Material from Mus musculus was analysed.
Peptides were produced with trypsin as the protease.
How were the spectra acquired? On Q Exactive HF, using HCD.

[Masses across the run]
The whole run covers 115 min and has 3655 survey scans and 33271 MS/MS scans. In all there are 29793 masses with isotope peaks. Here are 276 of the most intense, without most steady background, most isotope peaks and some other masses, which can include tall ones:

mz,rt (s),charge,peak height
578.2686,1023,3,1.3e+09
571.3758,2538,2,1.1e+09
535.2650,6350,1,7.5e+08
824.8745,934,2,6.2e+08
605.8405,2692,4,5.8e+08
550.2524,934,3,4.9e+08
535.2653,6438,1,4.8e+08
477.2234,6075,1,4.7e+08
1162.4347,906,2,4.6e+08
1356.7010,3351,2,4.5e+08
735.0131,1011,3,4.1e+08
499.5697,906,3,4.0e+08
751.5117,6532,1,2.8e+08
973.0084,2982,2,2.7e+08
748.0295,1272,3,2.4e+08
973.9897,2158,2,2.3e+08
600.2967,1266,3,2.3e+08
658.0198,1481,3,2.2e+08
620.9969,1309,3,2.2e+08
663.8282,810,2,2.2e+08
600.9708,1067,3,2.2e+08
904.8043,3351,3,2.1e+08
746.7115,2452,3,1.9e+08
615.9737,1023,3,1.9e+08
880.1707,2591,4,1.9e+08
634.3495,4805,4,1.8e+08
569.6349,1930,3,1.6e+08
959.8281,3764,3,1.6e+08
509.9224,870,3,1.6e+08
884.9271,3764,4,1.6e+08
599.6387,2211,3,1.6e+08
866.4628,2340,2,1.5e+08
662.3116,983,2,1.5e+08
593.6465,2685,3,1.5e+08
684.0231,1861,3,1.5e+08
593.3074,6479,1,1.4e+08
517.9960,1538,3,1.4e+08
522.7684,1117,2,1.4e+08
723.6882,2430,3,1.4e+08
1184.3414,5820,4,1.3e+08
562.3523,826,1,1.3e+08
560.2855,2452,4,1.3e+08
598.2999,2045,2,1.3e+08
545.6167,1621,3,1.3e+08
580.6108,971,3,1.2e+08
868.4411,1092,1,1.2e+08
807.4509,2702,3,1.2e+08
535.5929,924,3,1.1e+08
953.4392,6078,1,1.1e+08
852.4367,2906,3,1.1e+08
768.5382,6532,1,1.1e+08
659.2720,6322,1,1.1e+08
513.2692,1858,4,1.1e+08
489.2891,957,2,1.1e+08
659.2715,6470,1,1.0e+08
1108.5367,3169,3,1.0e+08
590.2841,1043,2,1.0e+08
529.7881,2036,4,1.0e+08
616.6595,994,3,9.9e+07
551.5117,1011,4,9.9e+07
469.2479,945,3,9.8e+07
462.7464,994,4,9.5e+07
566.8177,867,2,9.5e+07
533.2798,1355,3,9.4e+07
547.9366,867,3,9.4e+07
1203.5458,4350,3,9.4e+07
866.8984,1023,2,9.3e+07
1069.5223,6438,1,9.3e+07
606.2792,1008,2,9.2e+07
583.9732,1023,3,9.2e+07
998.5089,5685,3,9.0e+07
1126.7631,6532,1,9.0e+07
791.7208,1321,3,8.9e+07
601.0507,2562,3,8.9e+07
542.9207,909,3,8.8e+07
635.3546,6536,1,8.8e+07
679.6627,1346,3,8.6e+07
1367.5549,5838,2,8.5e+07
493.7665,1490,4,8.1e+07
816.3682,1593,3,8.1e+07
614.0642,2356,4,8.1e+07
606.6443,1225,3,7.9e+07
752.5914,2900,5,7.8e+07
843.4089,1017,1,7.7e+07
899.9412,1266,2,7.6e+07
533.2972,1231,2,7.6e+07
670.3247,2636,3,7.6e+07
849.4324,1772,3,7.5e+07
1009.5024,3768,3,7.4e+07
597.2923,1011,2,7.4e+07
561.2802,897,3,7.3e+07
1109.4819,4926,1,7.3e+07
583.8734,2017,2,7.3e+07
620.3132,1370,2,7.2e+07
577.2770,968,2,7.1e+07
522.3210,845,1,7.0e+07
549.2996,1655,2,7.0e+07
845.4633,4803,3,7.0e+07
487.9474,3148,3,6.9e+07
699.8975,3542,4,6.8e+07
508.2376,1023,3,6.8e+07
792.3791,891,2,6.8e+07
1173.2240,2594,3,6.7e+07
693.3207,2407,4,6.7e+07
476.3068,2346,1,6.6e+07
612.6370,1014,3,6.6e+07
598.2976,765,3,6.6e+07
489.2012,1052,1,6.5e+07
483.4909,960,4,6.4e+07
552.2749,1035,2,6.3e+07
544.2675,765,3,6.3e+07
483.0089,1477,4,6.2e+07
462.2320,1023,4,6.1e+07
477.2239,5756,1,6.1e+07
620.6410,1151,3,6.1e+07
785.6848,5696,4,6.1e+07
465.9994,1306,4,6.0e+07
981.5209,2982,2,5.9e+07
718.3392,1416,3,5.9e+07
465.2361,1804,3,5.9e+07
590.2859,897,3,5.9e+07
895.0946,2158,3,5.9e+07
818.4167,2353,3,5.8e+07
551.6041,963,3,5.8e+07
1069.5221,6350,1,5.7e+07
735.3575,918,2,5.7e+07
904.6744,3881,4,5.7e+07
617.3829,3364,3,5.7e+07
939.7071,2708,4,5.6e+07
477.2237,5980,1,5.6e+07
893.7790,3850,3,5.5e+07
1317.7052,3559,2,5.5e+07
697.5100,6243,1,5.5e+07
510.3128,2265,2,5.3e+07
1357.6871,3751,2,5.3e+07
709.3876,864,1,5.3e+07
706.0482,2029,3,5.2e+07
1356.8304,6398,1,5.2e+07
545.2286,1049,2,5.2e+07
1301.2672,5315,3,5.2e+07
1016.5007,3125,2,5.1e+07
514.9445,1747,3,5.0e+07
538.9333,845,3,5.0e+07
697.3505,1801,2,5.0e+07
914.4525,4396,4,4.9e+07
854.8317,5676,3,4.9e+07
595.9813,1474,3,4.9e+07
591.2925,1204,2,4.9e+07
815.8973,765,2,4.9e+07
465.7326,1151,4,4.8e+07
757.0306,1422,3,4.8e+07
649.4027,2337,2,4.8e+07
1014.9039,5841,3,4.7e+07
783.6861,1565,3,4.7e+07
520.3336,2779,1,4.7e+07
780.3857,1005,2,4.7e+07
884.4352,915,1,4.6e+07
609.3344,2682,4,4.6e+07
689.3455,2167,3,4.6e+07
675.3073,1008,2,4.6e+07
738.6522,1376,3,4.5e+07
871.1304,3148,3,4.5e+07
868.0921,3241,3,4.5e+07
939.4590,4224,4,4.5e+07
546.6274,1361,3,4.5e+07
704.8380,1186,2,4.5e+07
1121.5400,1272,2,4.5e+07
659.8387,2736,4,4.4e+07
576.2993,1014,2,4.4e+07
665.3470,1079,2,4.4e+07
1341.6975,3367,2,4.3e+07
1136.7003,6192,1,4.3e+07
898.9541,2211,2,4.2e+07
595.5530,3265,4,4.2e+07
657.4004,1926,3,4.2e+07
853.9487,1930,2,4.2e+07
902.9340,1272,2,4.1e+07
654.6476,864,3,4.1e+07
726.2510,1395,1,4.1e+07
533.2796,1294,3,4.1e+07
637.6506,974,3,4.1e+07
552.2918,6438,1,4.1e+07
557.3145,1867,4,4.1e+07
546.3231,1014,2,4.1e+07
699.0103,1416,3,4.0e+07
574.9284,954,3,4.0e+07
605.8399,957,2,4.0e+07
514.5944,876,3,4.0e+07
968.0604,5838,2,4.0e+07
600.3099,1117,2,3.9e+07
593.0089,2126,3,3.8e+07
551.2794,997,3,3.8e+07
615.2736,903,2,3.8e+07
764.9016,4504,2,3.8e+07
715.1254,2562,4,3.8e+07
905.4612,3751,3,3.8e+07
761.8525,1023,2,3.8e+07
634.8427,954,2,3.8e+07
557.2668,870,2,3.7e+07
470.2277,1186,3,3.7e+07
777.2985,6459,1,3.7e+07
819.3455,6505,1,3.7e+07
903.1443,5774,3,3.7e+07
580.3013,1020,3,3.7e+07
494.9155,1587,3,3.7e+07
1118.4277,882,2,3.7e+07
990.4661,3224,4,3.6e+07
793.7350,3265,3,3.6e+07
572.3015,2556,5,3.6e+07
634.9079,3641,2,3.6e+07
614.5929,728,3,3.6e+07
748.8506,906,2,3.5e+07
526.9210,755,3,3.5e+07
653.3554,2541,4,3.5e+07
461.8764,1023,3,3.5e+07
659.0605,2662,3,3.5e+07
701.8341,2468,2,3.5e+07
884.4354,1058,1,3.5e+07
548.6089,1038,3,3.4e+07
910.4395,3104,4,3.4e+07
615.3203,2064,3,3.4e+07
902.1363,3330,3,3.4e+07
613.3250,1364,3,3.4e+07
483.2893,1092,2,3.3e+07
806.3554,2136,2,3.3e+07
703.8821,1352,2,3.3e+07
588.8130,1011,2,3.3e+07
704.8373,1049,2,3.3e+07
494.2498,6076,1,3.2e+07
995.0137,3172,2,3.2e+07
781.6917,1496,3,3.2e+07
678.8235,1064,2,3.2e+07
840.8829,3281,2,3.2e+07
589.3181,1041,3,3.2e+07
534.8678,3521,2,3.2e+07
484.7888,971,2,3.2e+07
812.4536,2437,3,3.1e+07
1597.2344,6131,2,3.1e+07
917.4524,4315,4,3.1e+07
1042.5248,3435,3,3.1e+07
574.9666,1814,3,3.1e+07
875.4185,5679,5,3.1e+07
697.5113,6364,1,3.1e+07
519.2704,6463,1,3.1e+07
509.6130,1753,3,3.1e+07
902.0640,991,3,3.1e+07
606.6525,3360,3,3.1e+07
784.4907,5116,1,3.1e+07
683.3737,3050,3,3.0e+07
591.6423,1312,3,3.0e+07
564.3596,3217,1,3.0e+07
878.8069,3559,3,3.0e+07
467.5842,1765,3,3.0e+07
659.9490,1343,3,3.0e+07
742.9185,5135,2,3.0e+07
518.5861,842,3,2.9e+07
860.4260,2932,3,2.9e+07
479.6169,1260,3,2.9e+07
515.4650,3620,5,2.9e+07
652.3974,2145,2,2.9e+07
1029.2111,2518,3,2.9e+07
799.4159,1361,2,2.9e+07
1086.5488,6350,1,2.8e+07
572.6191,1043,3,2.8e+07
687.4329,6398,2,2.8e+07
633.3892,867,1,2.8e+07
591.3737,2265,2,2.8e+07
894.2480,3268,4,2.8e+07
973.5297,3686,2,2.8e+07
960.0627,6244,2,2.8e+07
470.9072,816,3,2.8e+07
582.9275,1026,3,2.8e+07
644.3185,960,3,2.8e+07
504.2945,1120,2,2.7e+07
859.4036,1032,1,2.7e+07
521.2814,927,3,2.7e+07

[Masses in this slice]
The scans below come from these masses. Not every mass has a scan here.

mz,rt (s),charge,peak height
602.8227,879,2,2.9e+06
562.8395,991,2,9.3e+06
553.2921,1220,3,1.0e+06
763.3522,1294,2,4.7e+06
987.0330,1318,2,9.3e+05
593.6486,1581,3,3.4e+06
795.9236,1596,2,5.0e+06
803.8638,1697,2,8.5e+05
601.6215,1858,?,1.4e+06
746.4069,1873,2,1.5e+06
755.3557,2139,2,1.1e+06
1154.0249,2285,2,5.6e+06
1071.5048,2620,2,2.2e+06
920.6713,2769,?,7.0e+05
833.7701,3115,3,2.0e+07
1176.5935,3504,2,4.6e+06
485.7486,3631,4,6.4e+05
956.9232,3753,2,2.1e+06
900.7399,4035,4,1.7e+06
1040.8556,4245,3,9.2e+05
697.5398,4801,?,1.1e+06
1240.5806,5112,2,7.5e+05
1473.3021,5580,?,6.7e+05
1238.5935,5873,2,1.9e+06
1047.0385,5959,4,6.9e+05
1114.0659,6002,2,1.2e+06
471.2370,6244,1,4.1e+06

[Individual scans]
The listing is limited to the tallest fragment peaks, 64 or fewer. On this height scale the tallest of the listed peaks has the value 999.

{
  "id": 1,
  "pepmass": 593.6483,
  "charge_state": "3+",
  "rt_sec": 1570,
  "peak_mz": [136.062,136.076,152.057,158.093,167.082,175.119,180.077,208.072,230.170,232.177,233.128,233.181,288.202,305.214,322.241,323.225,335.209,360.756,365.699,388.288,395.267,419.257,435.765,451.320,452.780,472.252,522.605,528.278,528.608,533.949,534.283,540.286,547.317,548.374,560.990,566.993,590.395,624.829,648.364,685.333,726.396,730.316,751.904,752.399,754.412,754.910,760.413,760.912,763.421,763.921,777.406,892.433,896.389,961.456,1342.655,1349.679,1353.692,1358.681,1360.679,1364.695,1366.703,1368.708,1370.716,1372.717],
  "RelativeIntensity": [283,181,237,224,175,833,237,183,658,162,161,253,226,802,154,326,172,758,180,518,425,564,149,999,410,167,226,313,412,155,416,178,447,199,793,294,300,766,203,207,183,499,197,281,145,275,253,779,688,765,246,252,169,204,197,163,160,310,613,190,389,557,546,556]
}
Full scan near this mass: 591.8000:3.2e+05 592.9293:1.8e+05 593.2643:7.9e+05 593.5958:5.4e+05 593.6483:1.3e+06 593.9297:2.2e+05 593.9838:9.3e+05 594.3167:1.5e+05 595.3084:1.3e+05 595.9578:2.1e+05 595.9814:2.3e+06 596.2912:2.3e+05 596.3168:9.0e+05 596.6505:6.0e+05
Peak labels:
m/z 451.320: y1
m/z 360.756: y3++
m/z 1360.679: y8
m/z 419.257: b1
m/z 547.317: b2
m/z 648.364: b3
m/z 777.406: b4
m/z 892.433: b5
m/z 590.395: y2-NH3
m/z 395.267: y4-H3PO4++
m/z 452.780: y5-H3PO4++
m/z 961.456: b6-H3PO4
m/z 560.990: precursor-H3PO4+++
m/z 305.214: intact tag
Top hit: [TMTpro]-NQTEDS[Phospho]LRK[TMTpro] (confidence 99%)

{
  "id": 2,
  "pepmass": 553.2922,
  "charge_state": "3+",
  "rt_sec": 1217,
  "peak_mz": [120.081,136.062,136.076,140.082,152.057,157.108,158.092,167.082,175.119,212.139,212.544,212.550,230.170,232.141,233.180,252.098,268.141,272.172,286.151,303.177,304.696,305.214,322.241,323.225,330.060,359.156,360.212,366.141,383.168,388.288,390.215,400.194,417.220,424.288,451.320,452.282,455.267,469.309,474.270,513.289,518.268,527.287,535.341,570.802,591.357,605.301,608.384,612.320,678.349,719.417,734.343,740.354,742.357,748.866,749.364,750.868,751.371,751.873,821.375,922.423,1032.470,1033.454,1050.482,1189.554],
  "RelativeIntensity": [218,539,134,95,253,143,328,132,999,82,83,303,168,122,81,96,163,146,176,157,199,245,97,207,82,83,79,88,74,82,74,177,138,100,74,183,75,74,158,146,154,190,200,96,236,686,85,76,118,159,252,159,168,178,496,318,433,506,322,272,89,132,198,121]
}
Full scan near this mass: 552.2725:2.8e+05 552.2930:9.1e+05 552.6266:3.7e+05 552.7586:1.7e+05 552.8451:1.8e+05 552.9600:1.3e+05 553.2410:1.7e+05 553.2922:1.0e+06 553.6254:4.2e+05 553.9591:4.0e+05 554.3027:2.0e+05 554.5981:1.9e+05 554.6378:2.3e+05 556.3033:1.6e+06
Peak labels:
m/z 175.119: y1
m/z 303.177: y2
m/z 417.220: y3
m/z 518.268: y4
m/z 605.301: y5
m/z 734.343: y6
m/z 821.375: y7
m/z 922.423: y8
m/z 1050.482: y9
m/z 452.282: b1
m/z 608.384: b2
m/z 304.696: b2++
m/z 527.287: b6++
m/z 570.802: b7++
m/z 678.349: b9++
m/z 157.108: y1-H2O
m/z 158.092: y1-NH3
m/z 286.151: y2-NH3
m/z 400.194: y3-NH3
m/z 1032.470: y9-H2O
m/z 1033.454: y9-NH3
m/z 1189.554: y10-NH3
m/z 591.357: b2-NH3
m/z 719.417: b3-NH3
m/z 360.212: b3-NH3++
m/z 612.320: b8-H2O++
m/z 424.288: a1
m/z 120.081: Imm-F
m/z 305.214: intact tag
Top hit: [TMTpro]-FRQTSESTNQR (confidence 99%)

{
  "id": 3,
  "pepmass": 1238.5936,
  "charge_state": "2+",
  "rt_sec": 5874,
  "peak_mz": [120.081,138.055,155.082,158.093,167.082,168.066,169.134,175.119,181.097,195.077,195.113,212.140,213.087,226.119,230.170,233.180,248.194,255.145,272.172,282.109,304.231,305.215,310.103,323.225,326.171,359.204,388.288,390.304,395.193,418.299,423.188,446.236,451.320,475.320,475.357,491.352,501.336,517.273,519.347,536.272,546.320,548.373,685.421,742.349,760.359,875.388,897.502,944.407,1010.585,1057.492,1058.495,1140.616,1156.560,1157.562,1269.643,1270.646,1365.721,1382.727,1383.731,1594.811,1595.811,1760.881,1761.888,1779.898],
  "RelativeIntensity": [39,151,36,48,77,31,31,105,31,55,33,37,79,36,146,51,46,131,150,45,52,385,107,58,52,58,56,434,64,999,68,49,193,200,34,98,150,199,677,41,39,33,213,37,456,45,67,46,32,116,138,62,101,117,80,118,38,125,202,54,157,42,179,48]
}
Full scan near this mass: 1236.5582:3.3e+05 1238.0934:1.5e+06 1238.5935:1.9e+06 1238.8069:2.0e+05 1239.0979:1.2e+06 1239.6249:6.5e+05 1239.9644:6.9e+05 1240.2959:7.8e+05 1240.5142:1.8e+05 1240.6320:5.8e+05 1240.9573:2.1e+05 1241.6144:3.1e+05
Peak labels:
m/z 175.119: y1
m/z 272.172: y2
m/z 359.204: y3
m/z 446.236: y4
m/z 517.273: y5
m/z 760.359: y7
m/z 875.388: y8
m/z 418.299: b1
m/z 519.347: b2
m/z 158.093: y1-NH3
m/z 255.145: y2-NH3
m/z 742.349: y7-H2O
m/z 944.407: y9-H3PO4
m/z 1057.492: y10-H3PO4
m/z 1156.560: y11-H3PO4
m/z 1269.643: y12-H3PO4
m/z 1382.727: y13-H3PO4
m/z 1594.811: y15-H3PO4
m/z 501.336: b2-H2O
m/z 685.421: b4-H3PO4
m/z 897.502: b6-H3PO4
m/z 1010.585: b7-H3PO4
m/z 390.304: a1
m/z 491.352: a2
m/z 213.087: internal PD
m/z 326.171: internal PDI
m/z 305.215: intact tag
m/z 1058.495: y10-H3PO4 isotope
m/z 1157.562: y11-H3PO4 isotope
m/z 1270.646: y12-H3PO4 isotope
m/z 1383.731: y13-H3PO4 isotope
m/z 1595.811: y15-H3PO4 isotope
Top hit: [TMTpro]-LTPS[Phospho]PDIIVLS[Phospho]DNEASSPR selected as M+1 (confidence 98%)

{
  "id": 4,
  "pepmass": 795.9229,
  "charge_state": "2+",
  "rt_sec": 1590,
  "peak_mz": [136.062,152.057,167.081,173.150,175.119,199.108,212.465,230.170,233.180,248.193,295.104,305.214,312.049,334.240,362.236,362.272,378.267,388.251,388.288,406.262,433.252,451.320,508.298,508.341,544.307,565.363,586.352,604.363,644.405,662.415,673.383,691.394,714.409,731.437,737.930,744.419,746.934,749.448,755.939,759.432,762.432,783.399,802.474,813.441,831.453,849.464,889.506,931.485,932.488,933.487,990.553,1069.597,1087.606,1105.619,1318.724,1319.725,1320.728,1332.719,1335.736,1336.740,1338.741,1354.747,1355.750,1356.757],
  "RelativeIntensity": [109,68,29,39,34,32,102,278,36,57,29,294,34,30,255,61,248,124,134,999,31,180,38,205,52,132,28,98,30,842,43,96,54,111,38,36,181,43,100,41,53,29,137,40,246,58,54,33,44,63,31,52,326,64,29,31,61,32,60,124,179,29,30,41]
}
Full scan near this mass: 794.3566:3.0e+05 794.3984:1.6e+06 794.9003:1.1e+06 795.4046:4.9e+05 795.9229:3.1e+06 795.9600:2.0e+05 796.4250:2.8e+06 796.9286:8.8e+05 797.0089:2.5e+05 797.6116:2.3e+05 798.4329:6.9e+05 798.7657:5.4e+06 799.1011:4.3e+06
Peak labels:
m/z 451.320: y1
m/z 508.341: y2
m/z 565.363: y3
m/z 662.415: y4
m/z 406.262: b1
m/z 604.363: b3
m/z 691.394: b4
m/z 762.432: b5
m/z 644.405: y4-H2O
m/z 731.437: y5-H3PO4
m/z 802.474: y6-H3PO4
m/z 889.506: y7-H3PO4
m/z 990.553: y8-H3PO4
m/z 1087.606: y9-H3PO4
m/z 544.307: y9-H3PO4++
m/z 586.352: b3-H2O
m/z 673.383: b4-H2O
m/z 744.419: b5-H2O
m/z 831.453: b6-H3PO4
m/z 378.267: a1
m/z 746.934: precursor-H3PO4++
m/z 199.108: internal PT
m/z 305.214: intact tag
Top hit: [TMTpro]-TPTSAS[Phospho]PGGK[TMTpro] (confidence 99%)

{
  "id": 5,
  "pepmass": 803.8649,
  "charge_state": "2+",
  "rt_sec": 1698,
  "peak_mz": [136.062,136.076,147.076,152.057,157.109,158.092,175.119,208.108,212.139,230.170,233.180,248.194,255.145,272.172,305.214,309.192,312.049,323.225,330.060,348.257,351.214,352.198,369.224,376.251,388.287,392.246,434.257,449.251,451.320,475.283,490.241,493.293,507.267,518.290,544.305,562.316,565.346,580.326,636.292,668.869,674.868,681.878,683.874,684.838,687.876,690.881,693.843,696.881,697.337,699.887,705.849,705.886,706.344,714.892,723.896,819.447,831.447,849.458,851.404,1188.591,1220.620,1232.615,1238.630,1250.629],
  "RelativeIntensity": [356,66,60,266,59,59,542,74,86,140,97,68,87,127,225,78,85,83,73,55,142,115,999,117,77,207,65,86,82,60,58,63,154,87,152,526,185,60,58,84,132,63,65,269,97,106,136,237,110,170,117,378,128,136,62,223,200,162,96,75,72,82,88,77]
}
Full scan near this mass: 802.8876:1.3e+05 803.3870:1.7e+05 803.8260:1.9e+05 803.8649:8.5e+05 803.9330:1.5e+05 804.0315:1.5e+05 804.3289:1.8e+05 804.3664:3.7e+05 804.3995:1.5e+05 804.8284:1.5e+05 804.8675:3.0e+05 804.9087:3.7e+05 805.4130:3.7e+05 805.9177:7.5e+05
Peak labels:
m/z 175.119: y1
m/z 272.172: y2
m/z 369.224: y3
m/z 392.246: b1
m/z 493.293: b2
m/z 157.109: y1-H2O
m/z 158.092: y1-NH3
m/z 255.145: y2-NH3
m/z 351.214: y3-H2O
m/z 352.198: y3-NH3
m/z 849.458: y8-H3PO4
m/z 475.283: b2-H2O
m/z 562.316: b3-H3PO4
m/z 305.214: intact tag
Top hit: [TMTpro]-STS[Phospho]PINSS[Phospho]PPR (confidence 85%); else [TMTpro]-STS[Phospho]PINS[Phospho]SPPR (confidence 10%)
Same sequence; the site is what is uncertain.

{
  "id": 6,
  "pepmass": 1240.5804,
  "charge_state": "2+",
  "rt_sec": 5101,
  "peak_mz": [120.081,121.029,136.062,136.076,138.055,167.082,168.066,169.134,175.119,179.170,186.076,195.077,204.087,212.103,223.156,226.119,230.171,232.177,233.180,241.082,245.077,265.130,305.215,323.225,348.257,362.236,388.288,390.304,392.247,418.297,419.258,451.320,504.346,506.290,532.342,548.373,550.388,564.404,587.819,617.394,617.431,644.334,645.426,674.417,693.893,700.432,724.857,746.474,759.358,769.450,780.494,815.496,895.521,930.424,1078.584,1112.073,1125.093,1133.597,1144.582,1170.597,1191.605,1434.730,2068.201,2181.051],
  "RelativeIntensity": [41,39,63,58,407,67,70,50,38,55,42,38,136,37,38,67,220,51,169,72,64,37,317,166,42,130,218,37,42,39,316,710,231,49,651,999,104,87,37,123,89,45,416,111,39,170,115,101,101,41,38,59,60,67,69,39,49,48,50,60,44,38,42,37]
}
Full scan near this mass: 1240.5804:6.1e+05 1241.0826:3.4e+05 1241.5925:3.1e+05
Peak labels:
m/z 451.320: y1
m/z 548.373: y2
m/z 362.236: b1
m/z 419.258: b2
m/z 532.342: b3
m/z 645.426: b4
m/z 746.474: b5
m/z 617.394: y3-H3PO4
m/z 815.496: b6-H3PO4
m/z 504.346: a3
m/z 617.431: a4
m/z 245.077: internal ED
m/z 120.081: Imm-F
m/z 305.215: intact tag
Top hit: [TMTpro]-GGLLTS[Phospho]EEDSGFSTS[Phospho]PK[TMTpro] (confidence 45%); else [TMTpro]-GGLLTSEEDS[Phospho]GFSTS[Phospho]PK[TMTpro] (confidence 30%); else [TMTpro]-GGLLTSEEDSGFS[Phospho]TS[Phospho]PK[TMTpro] (confidence 10%); else [TMTpro]-GGLLTSEEDSGFST[Phospho]S[Phospho]PK[TMTpro] (confidence 5%)
Same sequence; the site is what is uncertain.

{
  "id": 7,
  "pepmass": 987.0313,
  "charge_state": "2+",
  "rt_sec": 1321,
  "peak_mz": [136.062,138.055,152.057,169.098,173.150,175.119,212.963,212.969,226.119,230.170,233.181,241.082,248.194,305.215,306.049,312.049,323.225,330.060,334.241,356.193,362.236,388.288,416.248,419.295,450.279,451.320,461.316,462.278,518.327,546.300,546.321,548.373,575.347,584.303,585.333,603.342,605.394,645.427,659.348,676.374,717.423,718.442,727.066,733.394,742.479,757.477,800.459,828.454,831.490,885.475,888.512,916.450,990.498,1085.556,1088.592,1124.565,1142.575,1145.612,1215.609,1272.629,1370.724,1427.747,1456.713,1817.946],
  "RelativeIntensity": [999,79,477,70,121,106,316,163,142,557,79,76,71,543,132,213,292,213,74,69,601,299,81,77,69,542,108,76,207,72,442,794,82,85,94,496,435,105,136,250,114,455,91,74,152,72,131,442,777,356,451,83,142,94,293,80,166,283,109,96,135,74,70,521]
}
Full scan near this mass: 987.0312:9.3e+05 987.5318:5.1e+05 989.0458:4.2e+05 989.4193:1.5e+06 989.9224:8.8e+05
Peak labels:
m/z 451.320: y1
m/z 548.373: y2
m/z 605.394: y3
m/z 718.442: y4
m/z 831.490: y5
m/z 888.512: y6
m/z 1088.592: y8
m/z 1145.612: y9
m/z 1370.724: y11
m/z 1427.747: y12
m/z 362.236: b1
m/z 546.321: b3
m/z 603.342: b4
m/z 828.454: b6
m/z 885.475: b7
m/z 1085.556: b9
m/z 1142.575: b10
m/z 585.333: b4-H2O
m/z 1124.565: b10-H2O
m/z 334.241: a1
m/z 518.327: a3
m/z 575.347: a4
m/z 800.459: a6
m/z 226.119: internal PQ
m/z 305.215: intact tag
Top hit: [TMTpro]-GPSGPQGP[Oxidation]SGP[Oxidation]P[Oxidation]GPK[TMTpro] (confidence 75%)

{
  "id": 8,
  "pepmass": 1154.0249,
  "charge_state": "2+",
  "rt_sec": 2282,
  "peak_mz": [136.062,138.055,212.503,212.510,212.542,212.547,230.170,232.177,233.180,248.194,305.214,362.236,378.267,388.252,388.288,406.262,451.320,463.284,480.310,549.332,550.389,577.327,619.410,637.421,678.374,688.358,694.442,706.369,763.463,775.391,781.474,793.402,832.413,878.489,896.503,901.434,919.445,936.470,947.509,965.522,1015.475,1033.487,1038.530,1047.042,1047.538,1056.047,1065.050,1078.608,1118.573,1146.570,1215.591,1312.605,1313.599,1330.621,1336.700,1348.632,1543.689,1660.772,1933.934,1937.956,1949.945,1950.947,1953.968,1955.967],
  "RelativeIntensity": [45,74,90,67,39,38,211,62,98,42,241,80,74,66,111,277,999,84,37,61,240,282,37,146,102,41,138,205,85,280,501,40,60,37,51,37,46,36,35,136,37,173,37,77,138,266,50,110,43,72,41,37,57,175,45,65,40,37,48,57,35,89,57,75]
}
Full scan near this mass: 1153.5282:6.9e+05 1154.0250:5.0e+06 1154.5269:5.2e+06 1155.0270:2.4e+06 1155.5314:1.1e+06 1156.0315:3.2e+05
Peak labels:
m/z 451.320: y1
m/z 550.389: y2
m/z 637.421: y3
m/z 694.442: y4
m/z 781.474: y5
m/z 896.503: y6
m/z 406.262: b1
m/z 463.284: b2
m/z 577.327: b3
m/z 706.369: b4
m/z 793.402: b5
m/z 619.410: y3-H2O
m/z 763.463: y5-H2O
m/z 878.489: y6-H2O
m/z 965.522: y7-H3PO4
m/z 1078.608: y8-H3PO4
m/z 688.358: b4-H2O
m/z 775.391: b5-H2O
m/z 832.413: b6-H2O
m/z 919.445: b7-H3PO4
m/z 1033.487: b8-H3PO4
m/z 1146.570: b9-H3PO4
m/z 378.267: a1
m/z 549.332: a3
m/z 678.374: a4
m/z 305.214: intact tag
Top hit: [TMTpro]-TGNESGS[Phospho]NLS[Phospho]DSGSVK[TMTpro] (confidence 50%); else [TMTpro]-TGNES[Phospho]GSNLS[Phospho]DSGSVK[TMTpro] (confidence 40%)
Same sequence; the site is what is uncertain.

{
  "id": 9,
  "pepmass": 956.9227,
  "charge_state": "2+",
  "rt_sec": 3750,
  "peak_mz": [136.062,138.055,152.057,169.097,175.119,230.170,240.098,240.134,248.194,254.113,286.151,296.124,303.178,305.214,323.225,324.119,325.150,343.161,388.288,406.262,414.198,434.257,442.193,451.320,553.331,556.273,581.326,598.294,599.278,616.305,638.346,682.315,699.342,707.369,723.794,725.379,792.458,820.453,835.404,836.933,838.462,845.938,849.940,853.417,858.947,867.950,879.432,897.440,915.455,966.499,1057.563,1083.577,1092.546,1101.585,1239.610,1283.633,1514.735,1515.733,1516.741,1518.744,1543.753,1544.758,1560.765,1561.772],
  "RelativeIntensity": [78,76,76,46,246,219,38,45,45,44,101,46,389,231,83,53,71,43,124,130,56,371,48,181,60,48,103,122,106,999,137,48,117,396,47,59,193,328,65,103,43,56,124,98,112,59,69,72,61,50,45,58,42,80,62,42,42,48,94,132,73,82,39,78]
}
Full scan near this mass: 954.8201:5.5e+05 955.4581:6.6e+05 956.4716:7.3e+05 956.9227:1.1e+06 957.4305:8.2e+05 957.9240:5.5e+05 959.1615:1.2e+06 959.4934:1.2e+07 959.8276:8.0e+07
Peak labels:
m/z 175.119: y1
m/z 303.178: y2
m/z 616.305: y5
m/z 434.257: b1
m/z 581.326: b2
m/z 638.346: b3
m/z 725.379: b4
m/z 838.462: b5
m/z 286.151: y2-NH3
m/z 598.294: y5-H2O
m/z 599.278: y5-NH3
m/z 699.342: y6-H3PO4
m/z 707.369: b4-H2O
m/z 820.453: b5-H2O
m/z 406.262: a1
m/z 553.331: a2
m/z 442.193: internal PSEQ
m/z 305.214: intact tag
Top hit: [TMTpro]-EFGSLPT[Phospho]T[Phospho]PSEQR (confidence 90%); else [TMTpro]-EFGS[Phospho]LPTT[Phospho]PSEQR (confidence 10%)
Same sequence; the site is what is uncertain.

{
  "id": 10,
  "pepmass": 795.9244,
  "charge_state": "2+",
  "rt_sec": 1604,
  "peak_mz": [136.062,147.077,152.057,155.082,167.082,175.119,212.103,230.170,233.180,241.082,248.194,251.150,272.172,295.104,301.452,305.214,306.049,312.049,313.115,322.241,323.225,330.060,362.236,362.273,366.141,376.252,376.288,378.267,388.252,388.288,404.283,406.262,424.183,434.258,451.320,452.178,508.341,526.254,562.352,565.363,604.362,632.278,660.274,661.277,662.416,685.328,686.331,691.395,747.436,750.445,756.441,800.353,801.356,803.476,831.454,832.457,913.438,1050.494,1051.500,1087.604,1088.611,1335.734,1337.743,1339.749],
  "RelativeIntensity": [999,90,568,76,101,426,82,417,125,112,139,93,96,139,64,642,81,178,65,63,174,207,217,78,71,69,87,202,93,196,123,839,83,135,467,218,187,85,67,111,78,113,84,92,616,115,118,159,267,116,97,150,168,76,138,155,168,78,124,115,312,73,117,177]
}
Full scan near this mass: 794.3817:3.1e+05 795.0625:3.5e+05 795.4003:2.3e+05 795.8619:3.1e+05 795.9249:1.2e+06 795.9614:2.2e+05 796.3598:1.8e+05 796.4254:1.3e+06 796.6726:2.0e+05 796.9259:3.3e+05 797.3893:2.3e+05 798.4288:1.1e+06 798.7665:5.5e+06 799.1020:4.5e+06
The same precursor as scan 4 and at about the same time. Shared peaks include that scan's b1, b3, b4, y1, y2, y3 and y4.
Peak labels:
m/z 451.320: y1
m/z 508.341: y2
m/z 565.363: y3
m/z 662.416: y4
m/z 406.262: b1
m/z 604.362: b3
m/z 691.395: b4
m/z 1087.604: y9-H3PO4
m/z 831.454: b6-H3PO4
m/z 378.267: a1
m/z 212.103: internal PGG
m/z 305.214: intact tag
Top hit: [TMTpro]-TPTSAS[Phospho]PGGK[TMTpro] (confidence 98%)

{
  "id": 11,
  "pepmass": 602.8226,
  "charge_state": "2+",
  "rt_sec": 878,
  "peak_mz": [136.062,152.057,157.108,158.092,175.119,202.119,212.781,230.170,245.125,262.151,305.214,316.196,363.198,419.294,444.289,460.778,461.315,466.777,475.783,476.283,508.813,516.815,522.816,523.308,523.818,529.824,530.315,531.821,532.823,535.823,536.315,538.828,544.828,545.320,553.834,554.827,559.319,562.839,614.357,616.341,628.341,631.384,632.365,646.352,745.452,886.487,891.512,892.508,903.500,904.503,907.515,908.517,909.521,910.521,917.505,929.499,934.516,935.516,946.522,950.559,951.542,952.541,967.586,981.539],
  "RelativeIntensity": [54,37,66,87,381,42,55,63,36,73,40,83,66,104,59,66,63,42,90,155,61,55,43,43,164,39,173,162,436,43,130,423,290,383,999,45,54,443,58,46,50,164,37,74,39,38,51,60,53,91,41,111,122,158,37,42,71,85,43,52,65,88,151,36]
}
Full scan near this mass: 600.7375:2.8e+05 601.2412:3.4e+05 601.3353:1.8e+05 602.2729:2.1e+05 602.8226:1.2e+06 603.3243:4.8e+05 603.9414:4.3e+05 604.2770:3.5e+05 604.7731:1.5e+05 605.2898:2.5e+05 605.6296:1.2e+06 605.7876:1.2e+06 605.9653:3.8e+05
Peak labels:
m/z 175.119: y1
m/z 262.151: y2
m/z 363.198: y3
m/z 476.283: y4
m/z 461.315: b1
m/z 157.108: y1-H2O
m/z 158.092: y1-NH3
m/z 245.125: y2-NH3
m/z 559.319: y5-H3PO4
m/z 646.352: y6-H3PO4
m/z 631.384: b3-H3PO4
m/z 466.777: b6-H3PO4++
m/z 553.834: precursor-H3PO4++
m/z 305.214: intact tag
Top hit: [TMTpro]-RST[Phospho]ITSR (confidence 90%); else [TMTpro]-RS[Phospho]TITSR (confidence 5%)
Same sequence; the site is what is uncertain.

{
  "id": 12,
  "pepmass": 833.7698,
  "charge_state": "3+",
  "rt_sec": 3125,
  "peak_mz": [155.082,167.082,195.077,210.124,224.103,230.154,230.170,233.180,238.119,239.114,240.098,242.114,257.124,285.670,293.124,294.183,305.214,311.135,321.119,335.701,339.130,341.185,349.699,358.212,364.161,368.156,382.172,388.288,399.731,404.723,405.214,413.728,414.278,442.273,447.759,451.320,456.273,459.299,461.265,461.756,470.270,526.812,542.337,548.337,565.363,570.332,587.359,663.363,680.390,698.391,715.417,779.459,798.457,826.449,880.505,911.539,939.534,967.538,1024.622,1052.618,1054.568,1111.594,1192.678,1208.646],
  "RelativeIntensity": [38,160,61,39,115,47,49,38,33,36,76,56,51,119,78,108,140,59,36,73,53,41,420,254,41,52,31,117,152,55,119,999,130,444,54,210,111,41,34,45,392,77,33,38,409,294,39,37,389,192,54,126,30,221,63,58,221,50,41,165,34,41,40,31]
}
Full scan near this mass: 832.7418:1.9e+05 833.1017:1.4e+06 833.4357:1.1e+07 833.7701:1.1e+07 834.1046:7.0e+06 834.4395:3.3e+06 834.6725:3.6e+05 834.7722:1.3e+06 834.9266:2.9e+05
Peak labels:
m/z 451.320: y1
m/z 565.363: y2
m/z 461.756: y5++
m/z 442.273: b1
m/z 548.337: y2-NH3
m/z 414.278: a1
m/z 305.214: intact tag
Top hit: [TMTpro]-HLTHC[Carbamidomethyl]QSRHNEEVNK[TMTpro] selected as M+2 (confidence 25%); else [TMTpro]-HLTHC[Carbamidomethyl]QSRHN[Deamidated]EEVNK[TMTpro] selected as M+1 (confidence 10%); else [TMTpro]-HLTHC[Carbamidomethyl]Q[Deamidated]SRHNEEVNK[TMTpro] selected as M+1 (confidence 5%)
Either deamidation, or the instrument picked a heavier isotope.

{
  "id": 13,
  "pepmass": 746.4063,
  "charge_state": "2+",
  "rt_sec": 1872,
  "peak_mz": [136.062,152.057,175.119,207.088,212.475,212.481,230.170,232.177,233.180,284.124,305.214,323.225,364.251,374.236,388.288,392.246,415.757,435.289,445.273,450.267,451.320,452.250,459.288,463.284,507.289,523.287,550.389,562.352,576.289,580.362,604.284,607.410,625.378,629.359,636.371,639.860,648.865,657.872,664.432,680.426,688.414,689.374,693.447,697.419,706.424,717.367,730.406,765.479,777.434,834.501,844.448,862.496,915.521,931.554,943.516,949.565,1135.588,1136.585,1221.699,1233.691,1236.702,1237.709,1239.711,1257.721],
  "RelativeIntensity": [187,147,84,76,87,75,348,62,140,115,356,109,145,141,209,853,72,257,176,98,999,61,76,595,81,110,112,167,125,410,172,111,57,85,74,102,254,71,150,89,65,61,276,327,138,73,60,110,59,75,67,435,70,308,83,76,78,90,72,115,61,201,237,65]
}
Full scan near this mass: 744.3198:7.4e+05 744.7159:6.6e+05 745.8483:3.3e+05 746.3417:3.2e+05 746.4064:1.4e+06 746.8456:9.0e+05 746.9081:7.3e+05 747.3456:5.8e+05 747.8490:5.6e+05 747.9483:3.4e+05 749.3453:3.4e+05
Peak labels:
m/z 451.320: y1
m/z 550.389: y2
m/z 607.410: y3
m/z 664.432: y4
m/z 765.479: y5
m/z 392.246: b1
m/z 463.284: b2
m/z 374.236: y5-H2O++
m/z 834.501: y6-H3PO4
m/z 931.554: y7-H3PO4
m/z 445.273: b2-H2O
m/z 629.359: b4-H3PO4
m/z 730.406: b5-H3PO4
m/z 844.448: b7-H3PO4
m/z 943.516: b8-H3PO4
m/z 364.251: a1
m/z 435.289: a2
m/z 697.419: precursor-H3PO4++
m/z 305.214: intact tag
Top hit: [TMTpro]-SAPS[Phospho]TGGVK[TMTpro] (confidence 98%)

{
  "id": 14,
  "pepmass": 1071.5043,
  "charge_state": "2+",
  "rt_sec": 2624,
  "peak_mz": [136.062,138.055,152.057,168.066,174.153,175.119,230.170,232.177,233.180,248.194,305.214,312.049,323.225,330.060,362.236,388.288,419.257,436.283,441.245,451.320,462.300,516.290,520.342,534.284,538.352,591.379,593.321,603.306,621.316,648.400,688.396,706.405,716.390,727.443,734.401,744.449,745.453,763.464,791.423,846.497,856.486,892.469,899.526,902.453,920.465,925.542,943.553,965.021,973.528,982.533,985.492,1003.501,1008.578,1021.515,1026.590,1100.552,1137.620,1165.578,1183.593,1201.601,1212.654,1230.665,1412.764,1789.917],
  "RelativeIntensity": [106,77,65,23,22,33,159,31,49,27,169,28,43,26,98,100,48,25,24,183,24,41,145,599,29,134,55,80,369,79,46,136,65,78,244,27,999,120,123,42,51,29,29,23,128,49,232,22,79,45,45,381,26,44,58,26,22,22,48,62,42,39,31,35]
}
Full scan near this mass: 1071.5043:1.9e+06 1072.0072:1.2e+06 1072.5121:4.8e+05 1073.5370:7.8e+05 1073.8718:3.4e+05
Peak labels:
m/z 451.320: y1
m/z 362.236: b1
m/z 419.257: b2
m/z 534.284: b3
m/z 621.316: b4
m/z 734.401: b5
m/z 791.423: b6
m/z 920.465: b7
m/z 520.342: y2-H3PO4
m/z 591.379: y3-H3PO4
m/z 648.400: y4-H3PO4
m/z 745.453: y5-H3PO4
m/z 846.497: y6-H3PO4
m/z 943.553: y7-H3PO4
m/z 603.306: b4-H2O
m/z 716.390: b5-H2O
m/z 902.453: b7-H2O
m/z 1003.501: b8-H3PO4
m/z 1100.552: b9-H3PO4
m/z 1201.601: b10-H3PO4
m/z 593.321: a4
m/z 706.405: a5
m/z 892.469: a7
m/z 305.214: intact tag
Top hit: [TMTpro]-GGDSIGET[Phospho]PTPGAS[Phospho]K[TMTpro] (confidence 95%)

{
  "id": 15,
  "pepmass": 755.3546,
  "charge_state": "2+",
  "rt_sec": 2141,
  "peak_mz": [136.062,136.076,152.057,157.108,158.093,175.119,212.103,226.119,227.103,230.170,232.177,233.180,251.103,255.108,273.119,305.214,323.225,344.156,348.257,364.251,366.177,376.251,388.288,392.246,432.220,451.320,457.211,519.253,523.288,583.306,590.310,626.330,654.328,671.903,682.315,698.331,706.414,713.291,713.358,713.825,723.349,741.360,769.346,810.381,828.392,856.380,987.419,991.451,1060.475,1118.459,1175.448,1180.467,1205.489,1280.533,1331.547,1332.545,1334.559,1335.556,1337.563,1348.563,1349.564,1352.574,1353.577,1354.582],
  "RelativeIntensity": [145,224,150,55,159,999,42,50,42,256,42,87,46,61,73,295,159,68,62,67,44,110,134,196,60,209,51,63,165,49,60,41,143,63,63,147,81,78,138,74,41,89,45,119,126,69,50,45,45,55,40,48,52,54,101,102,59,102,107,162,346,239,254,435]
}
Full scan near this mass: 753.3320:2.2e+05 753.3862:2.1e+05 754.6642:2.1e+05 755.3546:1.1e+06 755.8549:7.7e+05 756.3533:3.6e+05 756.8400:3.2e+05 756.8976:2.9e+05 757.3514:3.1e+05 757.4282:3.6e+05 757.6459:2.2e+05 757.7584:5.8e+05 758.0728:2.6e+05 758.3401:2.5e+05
Peak labels:
m/z 175.119: y1
m/z 432.220: y4
m/z 519.253: y5
m/z 682.315: y6
m/z 769.346: y7
m/z 856.380: y8
m/z 987.419: y9
m/z 1118.459: y10
m/z 392.246: b1
m/z 523.288: b2
m/z 654.328: b3
m/z 741.360: b4
m/z 828.392: b5
m/z 991.451: b6
m/z 157.108: y1-H2O
m/z 158.093: y1-NH3
m/z 273.119: y2-NH3
m/z 344.156: y3-NH3
m/z 723.349: b4-H2O
m/z 810.381: b5-H2O
m/z 1060.475: b7-H2O
m/z 364.251: a1
m/z 626.330: a3
m/z 136.076: Imm-Y
m/z 305.214: intact tag
Top hit: [TMTpro]-SMMSSYSAADR (confidence 99%)

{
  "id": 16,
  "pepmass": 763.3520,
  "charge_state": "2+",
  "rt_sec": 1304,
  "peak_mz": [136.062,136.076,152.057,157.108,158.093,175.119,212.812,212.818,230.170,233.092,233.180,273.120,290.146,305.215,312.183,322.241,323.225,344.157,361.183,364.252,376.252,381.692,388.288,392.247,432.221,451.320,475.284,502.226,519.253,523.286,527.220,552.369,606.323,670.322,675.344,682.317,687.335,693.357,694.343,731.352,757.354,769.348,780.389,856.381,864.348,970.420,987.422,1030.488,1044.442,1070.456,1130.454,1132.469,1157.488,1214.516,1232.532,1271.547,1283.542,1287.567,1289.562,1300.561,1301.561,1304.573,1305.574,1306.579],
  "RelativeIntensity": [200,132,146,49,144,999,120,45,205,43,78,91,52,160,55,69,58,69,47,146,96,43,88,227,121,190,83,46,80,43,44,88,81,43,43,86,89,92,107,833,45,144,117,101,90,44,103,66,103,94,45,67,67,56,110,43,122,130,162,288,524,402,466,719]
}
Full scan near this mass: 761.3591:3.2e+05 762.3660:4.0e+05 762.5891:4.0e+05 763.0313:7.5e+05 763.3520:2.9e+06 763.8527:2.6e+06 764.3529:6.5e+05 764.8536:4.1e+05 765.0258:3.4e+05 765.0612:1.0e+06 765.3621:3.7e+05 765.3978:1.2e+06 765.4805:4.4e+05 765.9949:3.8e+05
Compared with scan 15, the neutral mass is about 15.99 Da heavier. Shared peaks include scan 15's b1, b2, y1, y4, y5, y6, y7 and y8. Moved by the same mass: scan 15's b3 to 670.322, b4 to 757.354.
Peak labels:
m/z 175.119: y1
m/z 290.146: y2
m/z 361.183: y3
m/z 432.221: y4
m/z 519.253: y5
m/z 682.317: y6
m/z 769.348: y7
m/z 856.381: y8
m/z 392.247: b1
m/z 523.286: b2
m/z 670.322: b3
m/z 757.354: b4
m/z 157.108: y1-H2O
m/z 158.093: y1-NH3
m/z 273.120: y2-NH3
m/z 344.157: y3-NH3
m/z 502.226: y5-NH3
m/z 1070.456: y10-CH4SO
m/z 606.323: b3-CH4SO
m/z 693.357: b4-CH4SO
m/z 780.389: b5-CH4SO
m/z 1030.488: b7-CH4SO
m/z 364.252: a1
m/z 731.352: precursor-CH4SO++
m/z 136.076: Imm-Y
m/z 305.215: intact tag
Top hit: [TMTpro]-SMM[Oxidation]SSYSAADR (confidence 60%); else [TMTpro]-SM[Oxidation]MSSYSAADR (confidence 40%)
Same sequence; the site is what is uncertain.

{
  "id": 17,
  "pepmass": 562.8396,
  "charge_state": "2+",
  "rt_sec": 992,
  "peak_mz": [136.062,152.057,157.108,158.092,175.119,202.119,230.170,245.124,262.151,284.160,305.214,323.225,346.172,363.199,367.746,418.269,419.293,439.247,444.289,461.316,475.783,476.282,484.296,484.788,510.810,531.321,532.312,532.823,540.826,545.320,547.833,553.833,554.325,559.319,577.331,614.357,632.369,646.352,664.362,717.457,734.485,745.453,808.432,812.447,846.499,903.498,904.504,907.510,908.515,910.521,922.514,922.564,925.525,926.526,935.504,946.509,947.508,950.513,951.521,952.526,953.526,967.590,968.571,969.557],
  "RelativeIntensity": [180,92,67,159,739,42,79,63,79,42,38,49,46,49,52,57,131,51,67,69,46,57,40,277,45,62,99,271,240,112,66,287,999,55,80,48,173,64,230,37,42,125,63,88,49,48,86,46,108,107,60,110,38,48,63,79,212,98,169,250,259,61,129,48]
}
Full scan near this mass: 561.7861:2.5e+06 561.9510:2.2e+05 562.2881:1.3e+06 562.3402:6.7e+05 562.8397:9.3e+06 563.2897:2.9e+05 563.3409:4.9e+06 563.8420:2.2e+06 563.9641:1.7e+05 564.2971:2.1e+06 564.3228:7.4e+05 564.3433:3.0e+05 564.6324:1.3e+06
Relative to scan 11, this peptide measures about 79.97 Da lighter. Recurring here: scan 11's b1, y1, y2, y3 and y4.
Peak labels:
m/z 175.119: y1
m/z 262.151: y2
m/z 363.199: y3
m/z 476.282: y4
m/z 577.331: y5
m/z 664.362: y6
m/z 461.316: b1
m/z 475.783: b6++
m/z 157.108: y1-H2O
m/z 158.092: y1-NH3
m/z 245.124: y2-NH3
m/z 346.172: y3-NH3
m/z 559.319: y5-H2O
m/z 646.352: y6-H2O
m/z 531.321: b2-NH3
m/z 632.369: b3-NH3
m/z 745.453: b4-NH3
m/z 846.499: b5-NH3
m/z 553.833: precursor-H2O++
m/z 554.325: precursor-NH3++
m/z 305.214: intact tag
Top hit: [TMTpro]-RSTITSR (confidence 95%)

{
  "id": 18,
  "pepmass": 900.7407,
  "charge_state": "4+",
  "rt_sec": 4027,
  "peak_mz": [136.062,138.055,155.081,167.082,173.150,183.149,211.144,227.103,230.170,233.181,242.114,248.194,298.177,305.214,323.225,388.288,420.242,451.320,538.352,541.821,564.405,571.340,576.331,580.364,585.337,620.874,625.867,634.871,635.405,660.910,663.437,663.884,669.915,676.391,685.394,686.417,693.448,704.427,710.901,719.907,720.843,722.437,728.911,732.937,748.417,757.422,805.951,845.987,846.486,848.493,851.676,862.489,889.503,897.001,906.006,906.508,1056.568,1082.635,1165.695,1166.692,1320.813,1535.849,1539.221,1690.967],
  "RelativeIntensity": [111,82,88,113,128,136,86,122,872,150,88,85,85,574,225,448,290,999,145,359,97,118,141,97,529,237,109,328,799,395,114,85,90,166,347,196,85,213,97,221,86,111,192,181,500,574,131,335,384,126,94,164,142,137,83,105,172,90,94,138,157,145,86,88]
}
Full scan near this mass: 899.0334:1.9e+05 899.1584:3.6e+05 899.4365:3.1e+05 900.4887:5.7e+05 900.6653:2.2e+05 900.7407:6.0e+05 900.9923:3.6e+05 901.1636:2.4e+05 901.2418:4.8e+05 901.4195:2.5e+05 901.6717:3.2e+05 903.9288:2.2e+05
Peak labels:
m/z 451.320: y1
m/z 538.352: y2
m/z 635.405: y3
m/z 722.437: y4
m/z 420.242: b1
m/z 1082.635: b4
m/z 541.821: b4++
m/z 585.337: b5++
m/z 634.871: b6++
m/z 685.394: b7++
m/z 728.911: b8++
m/z 757.422: b9++
m/z 805.951: b10++
m/z 862.489: b11++
m/z 906.006: b12++
m/z 704.427: y4-H2O
m/z 1320.813: y7-H3PO4
m/z 660.910: y7-H3PO4++
m/z 732.937: y9-H3PO4++
m/z 1690.967: y11-H3PO4
m/z 845.987: y11-H3PO4++
m/z 889.503: y12-H3PO4++
m/z 576.331: b5-H2O++
m/z 625.867: b6-H2O++
m/z 676.391: b7-H2O++
m/z 719.907: b8-H2O++
m/z 748.417: b9-H2O++
m/z 897.001: b12-H2O++
m/z 155.081: internal GP
m/z 183.149: internal PL-CO
m/z 211.144: internal PL
m/z 227.103: internal PE
m/z 242.114: internal SGP
m/z 298.177: internal PLS
m/z 305.214: intact tag
m/z 846.486: y11-H3PO4++ isotope
m/z 906.508: b12++ isotope
Top hit: [TMTpro]-DK[TMTpro]TESVTSGPLSPEGSPS[Phospho]K[TMTpro]SPSK[TMTpro] selected as M+1 (confidence 50%); else [TMTpro]-DK[TMTpro]TESVTSGPLSPEGSPSK[TMTpro]S[Phospho]PSK[TMTpro] selected as M+1 (confidence 30%); else [TMTpro]-DK[TMTpro]TESVTSGPLSPEGS[Phospho]PSK[TMTpro]SPSK[TMTpro] selected as M+1 (confidence 15%)
Same sequence; the site is what is uncertain.

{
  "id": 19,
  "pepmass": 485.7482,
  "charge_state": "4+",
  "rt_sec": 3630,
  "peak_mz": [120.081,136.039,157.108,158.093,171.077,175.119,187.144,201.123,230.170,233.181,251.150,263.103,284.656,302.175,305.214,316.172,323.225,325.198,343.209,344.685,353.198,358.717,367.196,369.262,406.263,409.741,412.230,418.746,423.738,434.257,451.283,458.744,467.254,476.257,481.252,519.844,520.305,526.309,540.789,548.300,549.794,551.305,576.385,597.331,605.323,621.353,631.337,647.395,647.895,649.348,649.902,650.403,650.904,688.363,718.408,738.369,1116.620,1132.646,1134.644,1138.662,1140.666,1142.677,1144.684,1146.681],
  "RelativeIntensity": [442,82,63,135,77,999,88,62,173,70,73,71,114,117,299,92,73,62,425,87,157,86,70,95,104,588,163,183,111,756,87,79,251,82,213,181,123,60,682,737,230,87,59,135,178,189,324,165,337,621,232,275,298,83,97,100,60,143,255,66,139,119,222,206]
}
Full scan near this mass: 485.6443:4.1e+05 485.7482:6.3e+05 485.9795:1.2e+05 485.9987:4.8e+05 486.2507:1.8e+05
Peak labels:
m/z 175.119: y1
m/z 343.209: y3
m/z 434.257: b1
m/z 548.300: b2
m/z 649.348: b3
m/z 157.108: y1-H2O
m/z 158.093: y1-NH3
m/z 325.198: y3-H2O
m/z 412.230: y4-H3PO4
m/z 353.198: y6-H3PO4++
m/z 409.741: y7-H3PO4++
m/z 467.254: y8-H3PO4++
m/z 540.789: y9-H3PO4++
m/z 597.331: y10-H3PO4++
m/z 631.337: b3-H2O
m/z 406.263: a1
m/z 520.305: a2
m/z 621.353: a3
m/z 251.150: internal IH
m/z 263.103: internal FD
m/z 120.081: Imm-F
m/z 305.214: intact tag
Top hit: [TMTpro]-ENTLFDIHRS[Phospho]PAR (confidence 99%)

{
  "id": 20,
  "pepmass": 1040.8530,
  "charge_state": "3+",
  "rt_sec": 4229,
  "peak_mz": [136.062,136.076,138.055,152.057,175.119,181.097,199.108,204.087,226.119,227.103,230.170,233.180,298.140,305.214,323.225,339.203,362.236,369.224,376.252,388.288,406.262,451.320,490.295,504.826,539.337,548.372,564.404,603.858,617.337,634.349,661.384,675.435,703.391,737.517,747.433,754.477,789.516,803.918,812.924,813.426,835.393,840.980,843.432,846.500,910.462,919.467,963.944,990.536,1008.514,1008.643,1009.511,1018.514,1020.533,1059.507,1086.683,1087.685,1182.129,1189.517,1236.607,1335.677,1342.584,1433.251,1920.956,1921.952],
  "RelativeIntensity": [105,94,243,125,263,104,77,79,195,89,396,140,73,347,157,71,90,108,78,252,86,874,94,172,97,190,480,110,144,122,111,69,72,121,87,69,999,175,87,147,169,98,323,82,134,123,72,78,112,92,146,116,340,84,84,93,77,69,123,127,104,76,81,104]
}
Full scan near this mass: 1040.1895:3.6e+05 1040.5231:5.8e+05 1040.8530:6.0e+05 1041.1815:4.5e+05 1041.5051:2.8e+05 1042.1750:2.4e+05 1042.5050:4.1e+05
Peak labels:
m/z 451.320: y1
m/z 564.404: y2
m/z 789.516: y4
m/z 1086.683: y7
m/z 634.349: y8++
m/z 737.517: b1
m/z 1008.643: b3
m/z 504.826: b3++
m/z 675.435: y3-NH3
m/z 963.944: y14-NH3++
m/z 539.337: b4-H3PO4++
m/z 603.858: b5-H3PO4++
m/z 812.924: b9-H3PO4++
m/z 339.203: internal PQL
m/z 305.214: intact tag
m/z 813.426: b9-H3PO4++ isotope
m/z 1087.685: y7 isotope
Top hit: [TMTpro]-K[TMTpro]RDS[Phospho]ESESDET[Phospho]PTVPQLK[TMTpro] selected as M+2 (confidence 80%)

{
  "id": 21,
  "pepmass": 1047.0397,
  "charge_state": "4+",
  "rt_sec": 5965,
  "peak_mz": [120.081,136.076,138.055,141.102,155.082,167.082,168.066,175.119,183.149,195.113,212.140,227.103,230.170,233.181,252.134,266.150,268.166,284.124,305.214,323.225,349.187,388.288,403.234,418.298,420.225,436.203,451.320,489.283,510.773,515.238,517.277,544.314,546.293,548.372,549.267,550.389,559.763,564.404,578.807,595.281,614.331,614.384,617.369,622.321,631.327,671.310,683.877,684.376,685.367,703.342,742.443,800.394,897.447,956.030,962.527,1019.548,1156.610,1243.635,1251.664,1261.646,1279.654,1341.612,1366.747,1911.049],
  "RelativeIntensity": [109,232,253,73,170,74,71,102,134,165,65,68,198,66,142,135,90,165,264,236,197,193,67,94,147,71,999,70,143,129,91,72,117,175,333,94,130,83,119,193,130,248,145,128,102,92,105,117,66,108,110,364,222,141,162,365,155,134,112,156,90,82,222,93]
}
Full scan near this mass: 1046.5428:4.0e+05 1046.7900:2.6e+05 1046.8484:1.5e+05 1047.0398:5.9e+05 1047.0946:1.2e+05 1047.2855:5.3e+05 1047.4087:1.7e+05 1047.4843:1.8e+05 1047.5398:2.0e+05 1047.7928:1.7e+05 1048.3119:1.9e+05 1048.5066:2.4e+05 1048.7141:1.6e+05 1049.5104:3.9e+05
Peak labels:
m/z 451.320: y1
m/z 614.384: y2
m/z 742.443: y3
m/z 962.527: y5
m/z 1019.548: y6
m/z 1156.610: y7
m/z 578.807: y7++
m/z 1366.747: y9
m/z 683.877: y9++
m/z 559.763: b8++
m/z 595.281: b9++
m/z 617.369: b3-H2O
m/z 515.238: b7-H2O++
m/z 510.773: b8-H3PO4++
m/z 546.293: b9-H3PO4++
m/z 1279.654: b11-H3PO4
m/z 252.134: internal PPG
m/z 266.150: internal PPA
m/z 268.166: internal PLG
m/z 284.124: internal PAD
m/z 349.187: internal PPPG
m/z 420.225: internal PGPPA
m/z 517.277: internal PPGPPA
m/z 544.314: internal PLGYL
m/z 549.267: internal PPAPAD
m/z 136.076: Imm-Y
m/z 305.214: intact tag
m/z 684.376: y9++ isotope
Top hit: [TMTpro]-RSSSSS[Phospho]AAASTPPPGPPAPADPLGYLPLHGGYQYK[TMTpro] selected as M+2 (confidence 25%); else [TMTpro]-RSS[Phospho]SSSAAASTPPPGPPAPADPLGYLPLHGGYQYK[TMTpro] selected as M+2 (confidence 20%); else [TMTpro]-RSSSS[Phospho]SAAASTPPPGPPAPADPLGYLPLHGGYQYK[TMTpro] selected as M+2 (confidence 20%); else [TMTpro]-RS[Phospho]SSSSAAASTPPPGPPAPADPLGYLPLHGGYQYK[TMTpro] selected as M+2 (confidence 15%)
Same sequence; the site is what is uncertain.

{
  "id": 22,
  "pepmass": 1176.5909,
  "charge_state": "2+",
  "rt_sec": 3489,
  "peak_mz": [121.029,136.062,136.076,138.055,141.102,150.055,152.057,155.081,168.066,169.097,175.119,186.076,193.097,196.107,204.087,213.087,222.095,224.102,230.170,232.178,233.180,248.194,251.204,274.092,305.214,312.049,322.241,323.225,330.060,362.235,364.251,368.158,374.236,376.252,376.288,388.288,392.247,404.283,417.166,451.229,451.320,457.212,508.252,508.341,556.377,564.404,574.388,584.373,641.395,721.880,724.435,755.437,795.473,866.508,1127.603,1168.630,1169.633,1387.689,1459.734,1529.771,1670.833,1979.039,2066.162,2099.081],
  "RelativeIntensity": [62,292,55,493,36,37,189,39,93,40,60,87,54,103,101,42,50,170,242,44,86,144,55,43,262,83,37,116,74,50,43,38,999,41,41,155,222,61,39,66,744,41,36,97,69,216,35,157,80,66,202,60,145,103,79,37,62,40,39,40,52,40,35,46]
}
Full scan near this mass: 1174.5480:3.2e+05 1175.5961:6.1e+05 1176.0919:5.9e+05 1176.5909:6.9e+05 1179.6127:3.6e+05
Peak labels:
m/z 451.320: y1
m/z 564.404: y2
m/z 724.435: y3
m/z 795.473: y4
m/z 866.508: y5
m/z 1168.630: y8
m/z 584.373: b3-H3PO4
m/z 641.395: b4-H3PO4
m/z 755.437: b6-H3PO4
m/z 305.214: intact tag
m/z 1169.633: y8 isotope
Top hit: [TMTpro]-S[Phospho]PLGGGGGSGASSQAAC[Carbamidomethyl]LK[TMTpro] selected as M+2 (confidence 95%)

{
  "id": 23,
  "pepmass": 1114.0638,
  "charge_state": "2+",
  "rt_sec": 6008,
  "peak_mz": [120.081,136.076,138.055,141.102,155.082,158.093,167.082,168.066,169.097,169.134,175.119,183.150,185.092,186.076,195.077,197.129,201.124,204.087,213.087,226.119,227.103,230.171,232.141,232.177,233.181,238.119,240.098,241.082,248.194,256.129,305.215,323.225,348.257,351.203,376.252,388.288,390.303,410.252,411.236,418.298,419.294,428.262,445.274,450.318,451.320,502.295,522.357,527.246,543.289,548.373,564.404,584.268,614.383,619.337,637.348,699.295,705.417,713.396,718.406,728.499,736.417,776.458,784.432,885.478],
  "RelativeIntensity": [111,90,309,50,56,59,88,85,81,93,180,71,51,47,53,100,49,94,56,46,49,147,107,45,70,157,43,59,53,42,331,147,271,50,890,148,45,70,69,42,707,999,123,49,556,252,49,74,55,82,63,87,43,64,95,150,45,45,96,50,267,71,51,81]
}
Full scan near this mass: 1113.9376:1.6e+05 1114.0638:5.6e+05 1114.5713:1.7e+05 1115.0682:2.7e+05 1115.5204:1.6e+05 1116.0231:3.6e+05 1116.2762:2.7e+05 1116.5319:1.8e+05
Peak labels:
m/z 175.119: y1
m/z 232.141: y2
m/z 428.262: y4
m/z 543.289: y5
m/z 713.396: y7
m/z 784.432: y8
m/z 885.478: y9
m/z 376.252: b1
m/z 527.246: b2
m/z 584.268: b3
m/z 699.295: b4
m/z 158.093: y1-NH3
m/z 410.252: y4-H2O
m/z 411.236: y4-NH3
m/z 348.257: a1
m/z 305.215: intact tag
Top hit: [TMTpro]-AC[Trioxidation]GDSTLTQITAGLDPVGR (confidence 90%)

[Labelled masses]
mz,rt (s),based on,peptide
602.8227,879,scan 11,[TMTpro]-RST[Phospho]ITSR (site uncertain)
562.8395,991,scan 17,[TMTpro]-RSTITSR
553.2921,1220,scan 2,[TMTpro]-FRQTSESTNQR
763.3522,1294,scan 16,[TMTpro]-SMM[Oxidation]SSYSAADR (site uncertain)
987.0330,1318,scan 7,[TMTpro]-GPSGPQGP[Oxidation]SGP[Oxidation]P[Oxidation]GPK[TMTpro] (uncertain)
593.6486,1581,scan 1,[TMTpro]-NQTEDS[Phospho]LRK[TMTpro]
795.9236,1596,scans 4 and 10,[TMTpro]-TPTSAS[Phospho]PGGK[TMTpro]
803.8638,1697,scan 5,[TMTpro]-STS[Phospho]PINSS[Phospho]PPR (site uncertain)
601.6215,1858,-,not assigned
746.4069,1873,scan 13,[TMTpro]-SAPS[Phospho]TGGVK[TMTpro]
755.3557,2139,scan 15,[TMTpro]-SMMSSYSAADR
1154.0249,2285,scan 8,[TMTpro]-TGNESGS[Phospho]NLS[Phospho]DSGSVK[TMTpro] (site uncertain)
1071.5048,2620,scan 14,[TMTpro]-GGDSIGET[Phospho]PTPGAS[Phospho]K[TMTpro]
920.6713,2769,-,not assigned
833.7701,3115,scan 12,[TMTpro]-HLTHC[Carbamidomethyl]QSRHNEEVNK[TMTpro] selected as M+2 (only a guess)
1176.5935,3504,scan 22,[TMTpro]-S[Phospho]PLGGGGGSGASSQAAC[Carbamidomethyl]LK[TMTpro] selected as M+2
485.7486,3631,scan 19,[TMTpro]-ENTLFDIHRS[Phospho]PAR
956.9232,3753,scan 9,[TMTpro]-EFGSLPT[Phospho]T[Phospho]PSEQR (site uncertain)
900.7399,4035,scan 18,[TMTpro]-DK[TMTpro]TESVTSGPLSPEGSPS[Phospho]K[TMTpro]SPSK[TMTpro] selected as M+1 (site uncertain)
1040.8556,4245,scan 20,[TMTpro]-K[TMTpro]RDS[Phospho]ESESDET[Phospho]PTVPQLK[TMTpro] selected as M+2 (uncertain)
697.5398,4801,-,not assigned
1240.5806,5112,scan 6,[TMTpro]-GGLLTS[Phospho]EEDSGFSTS[Phospho]PK[TMTpro] (site uncertain)
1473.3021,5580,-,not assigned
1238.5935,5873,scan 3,[TMTpro]-LTPS[Phospho]PDIIVLS[Phospho]DNEASSPR selected as M+1
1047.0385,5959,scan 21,[TMTpro]-RSSSSS[Phospho]AAASTPPPGPPAPADPLGYLPLHGGYQYK[TMTpro] selected as M+2 (only a guess)
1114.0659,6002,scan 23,[TMTpro]-AC[Trioxidation]GDSTLTQITAGLDPVGR
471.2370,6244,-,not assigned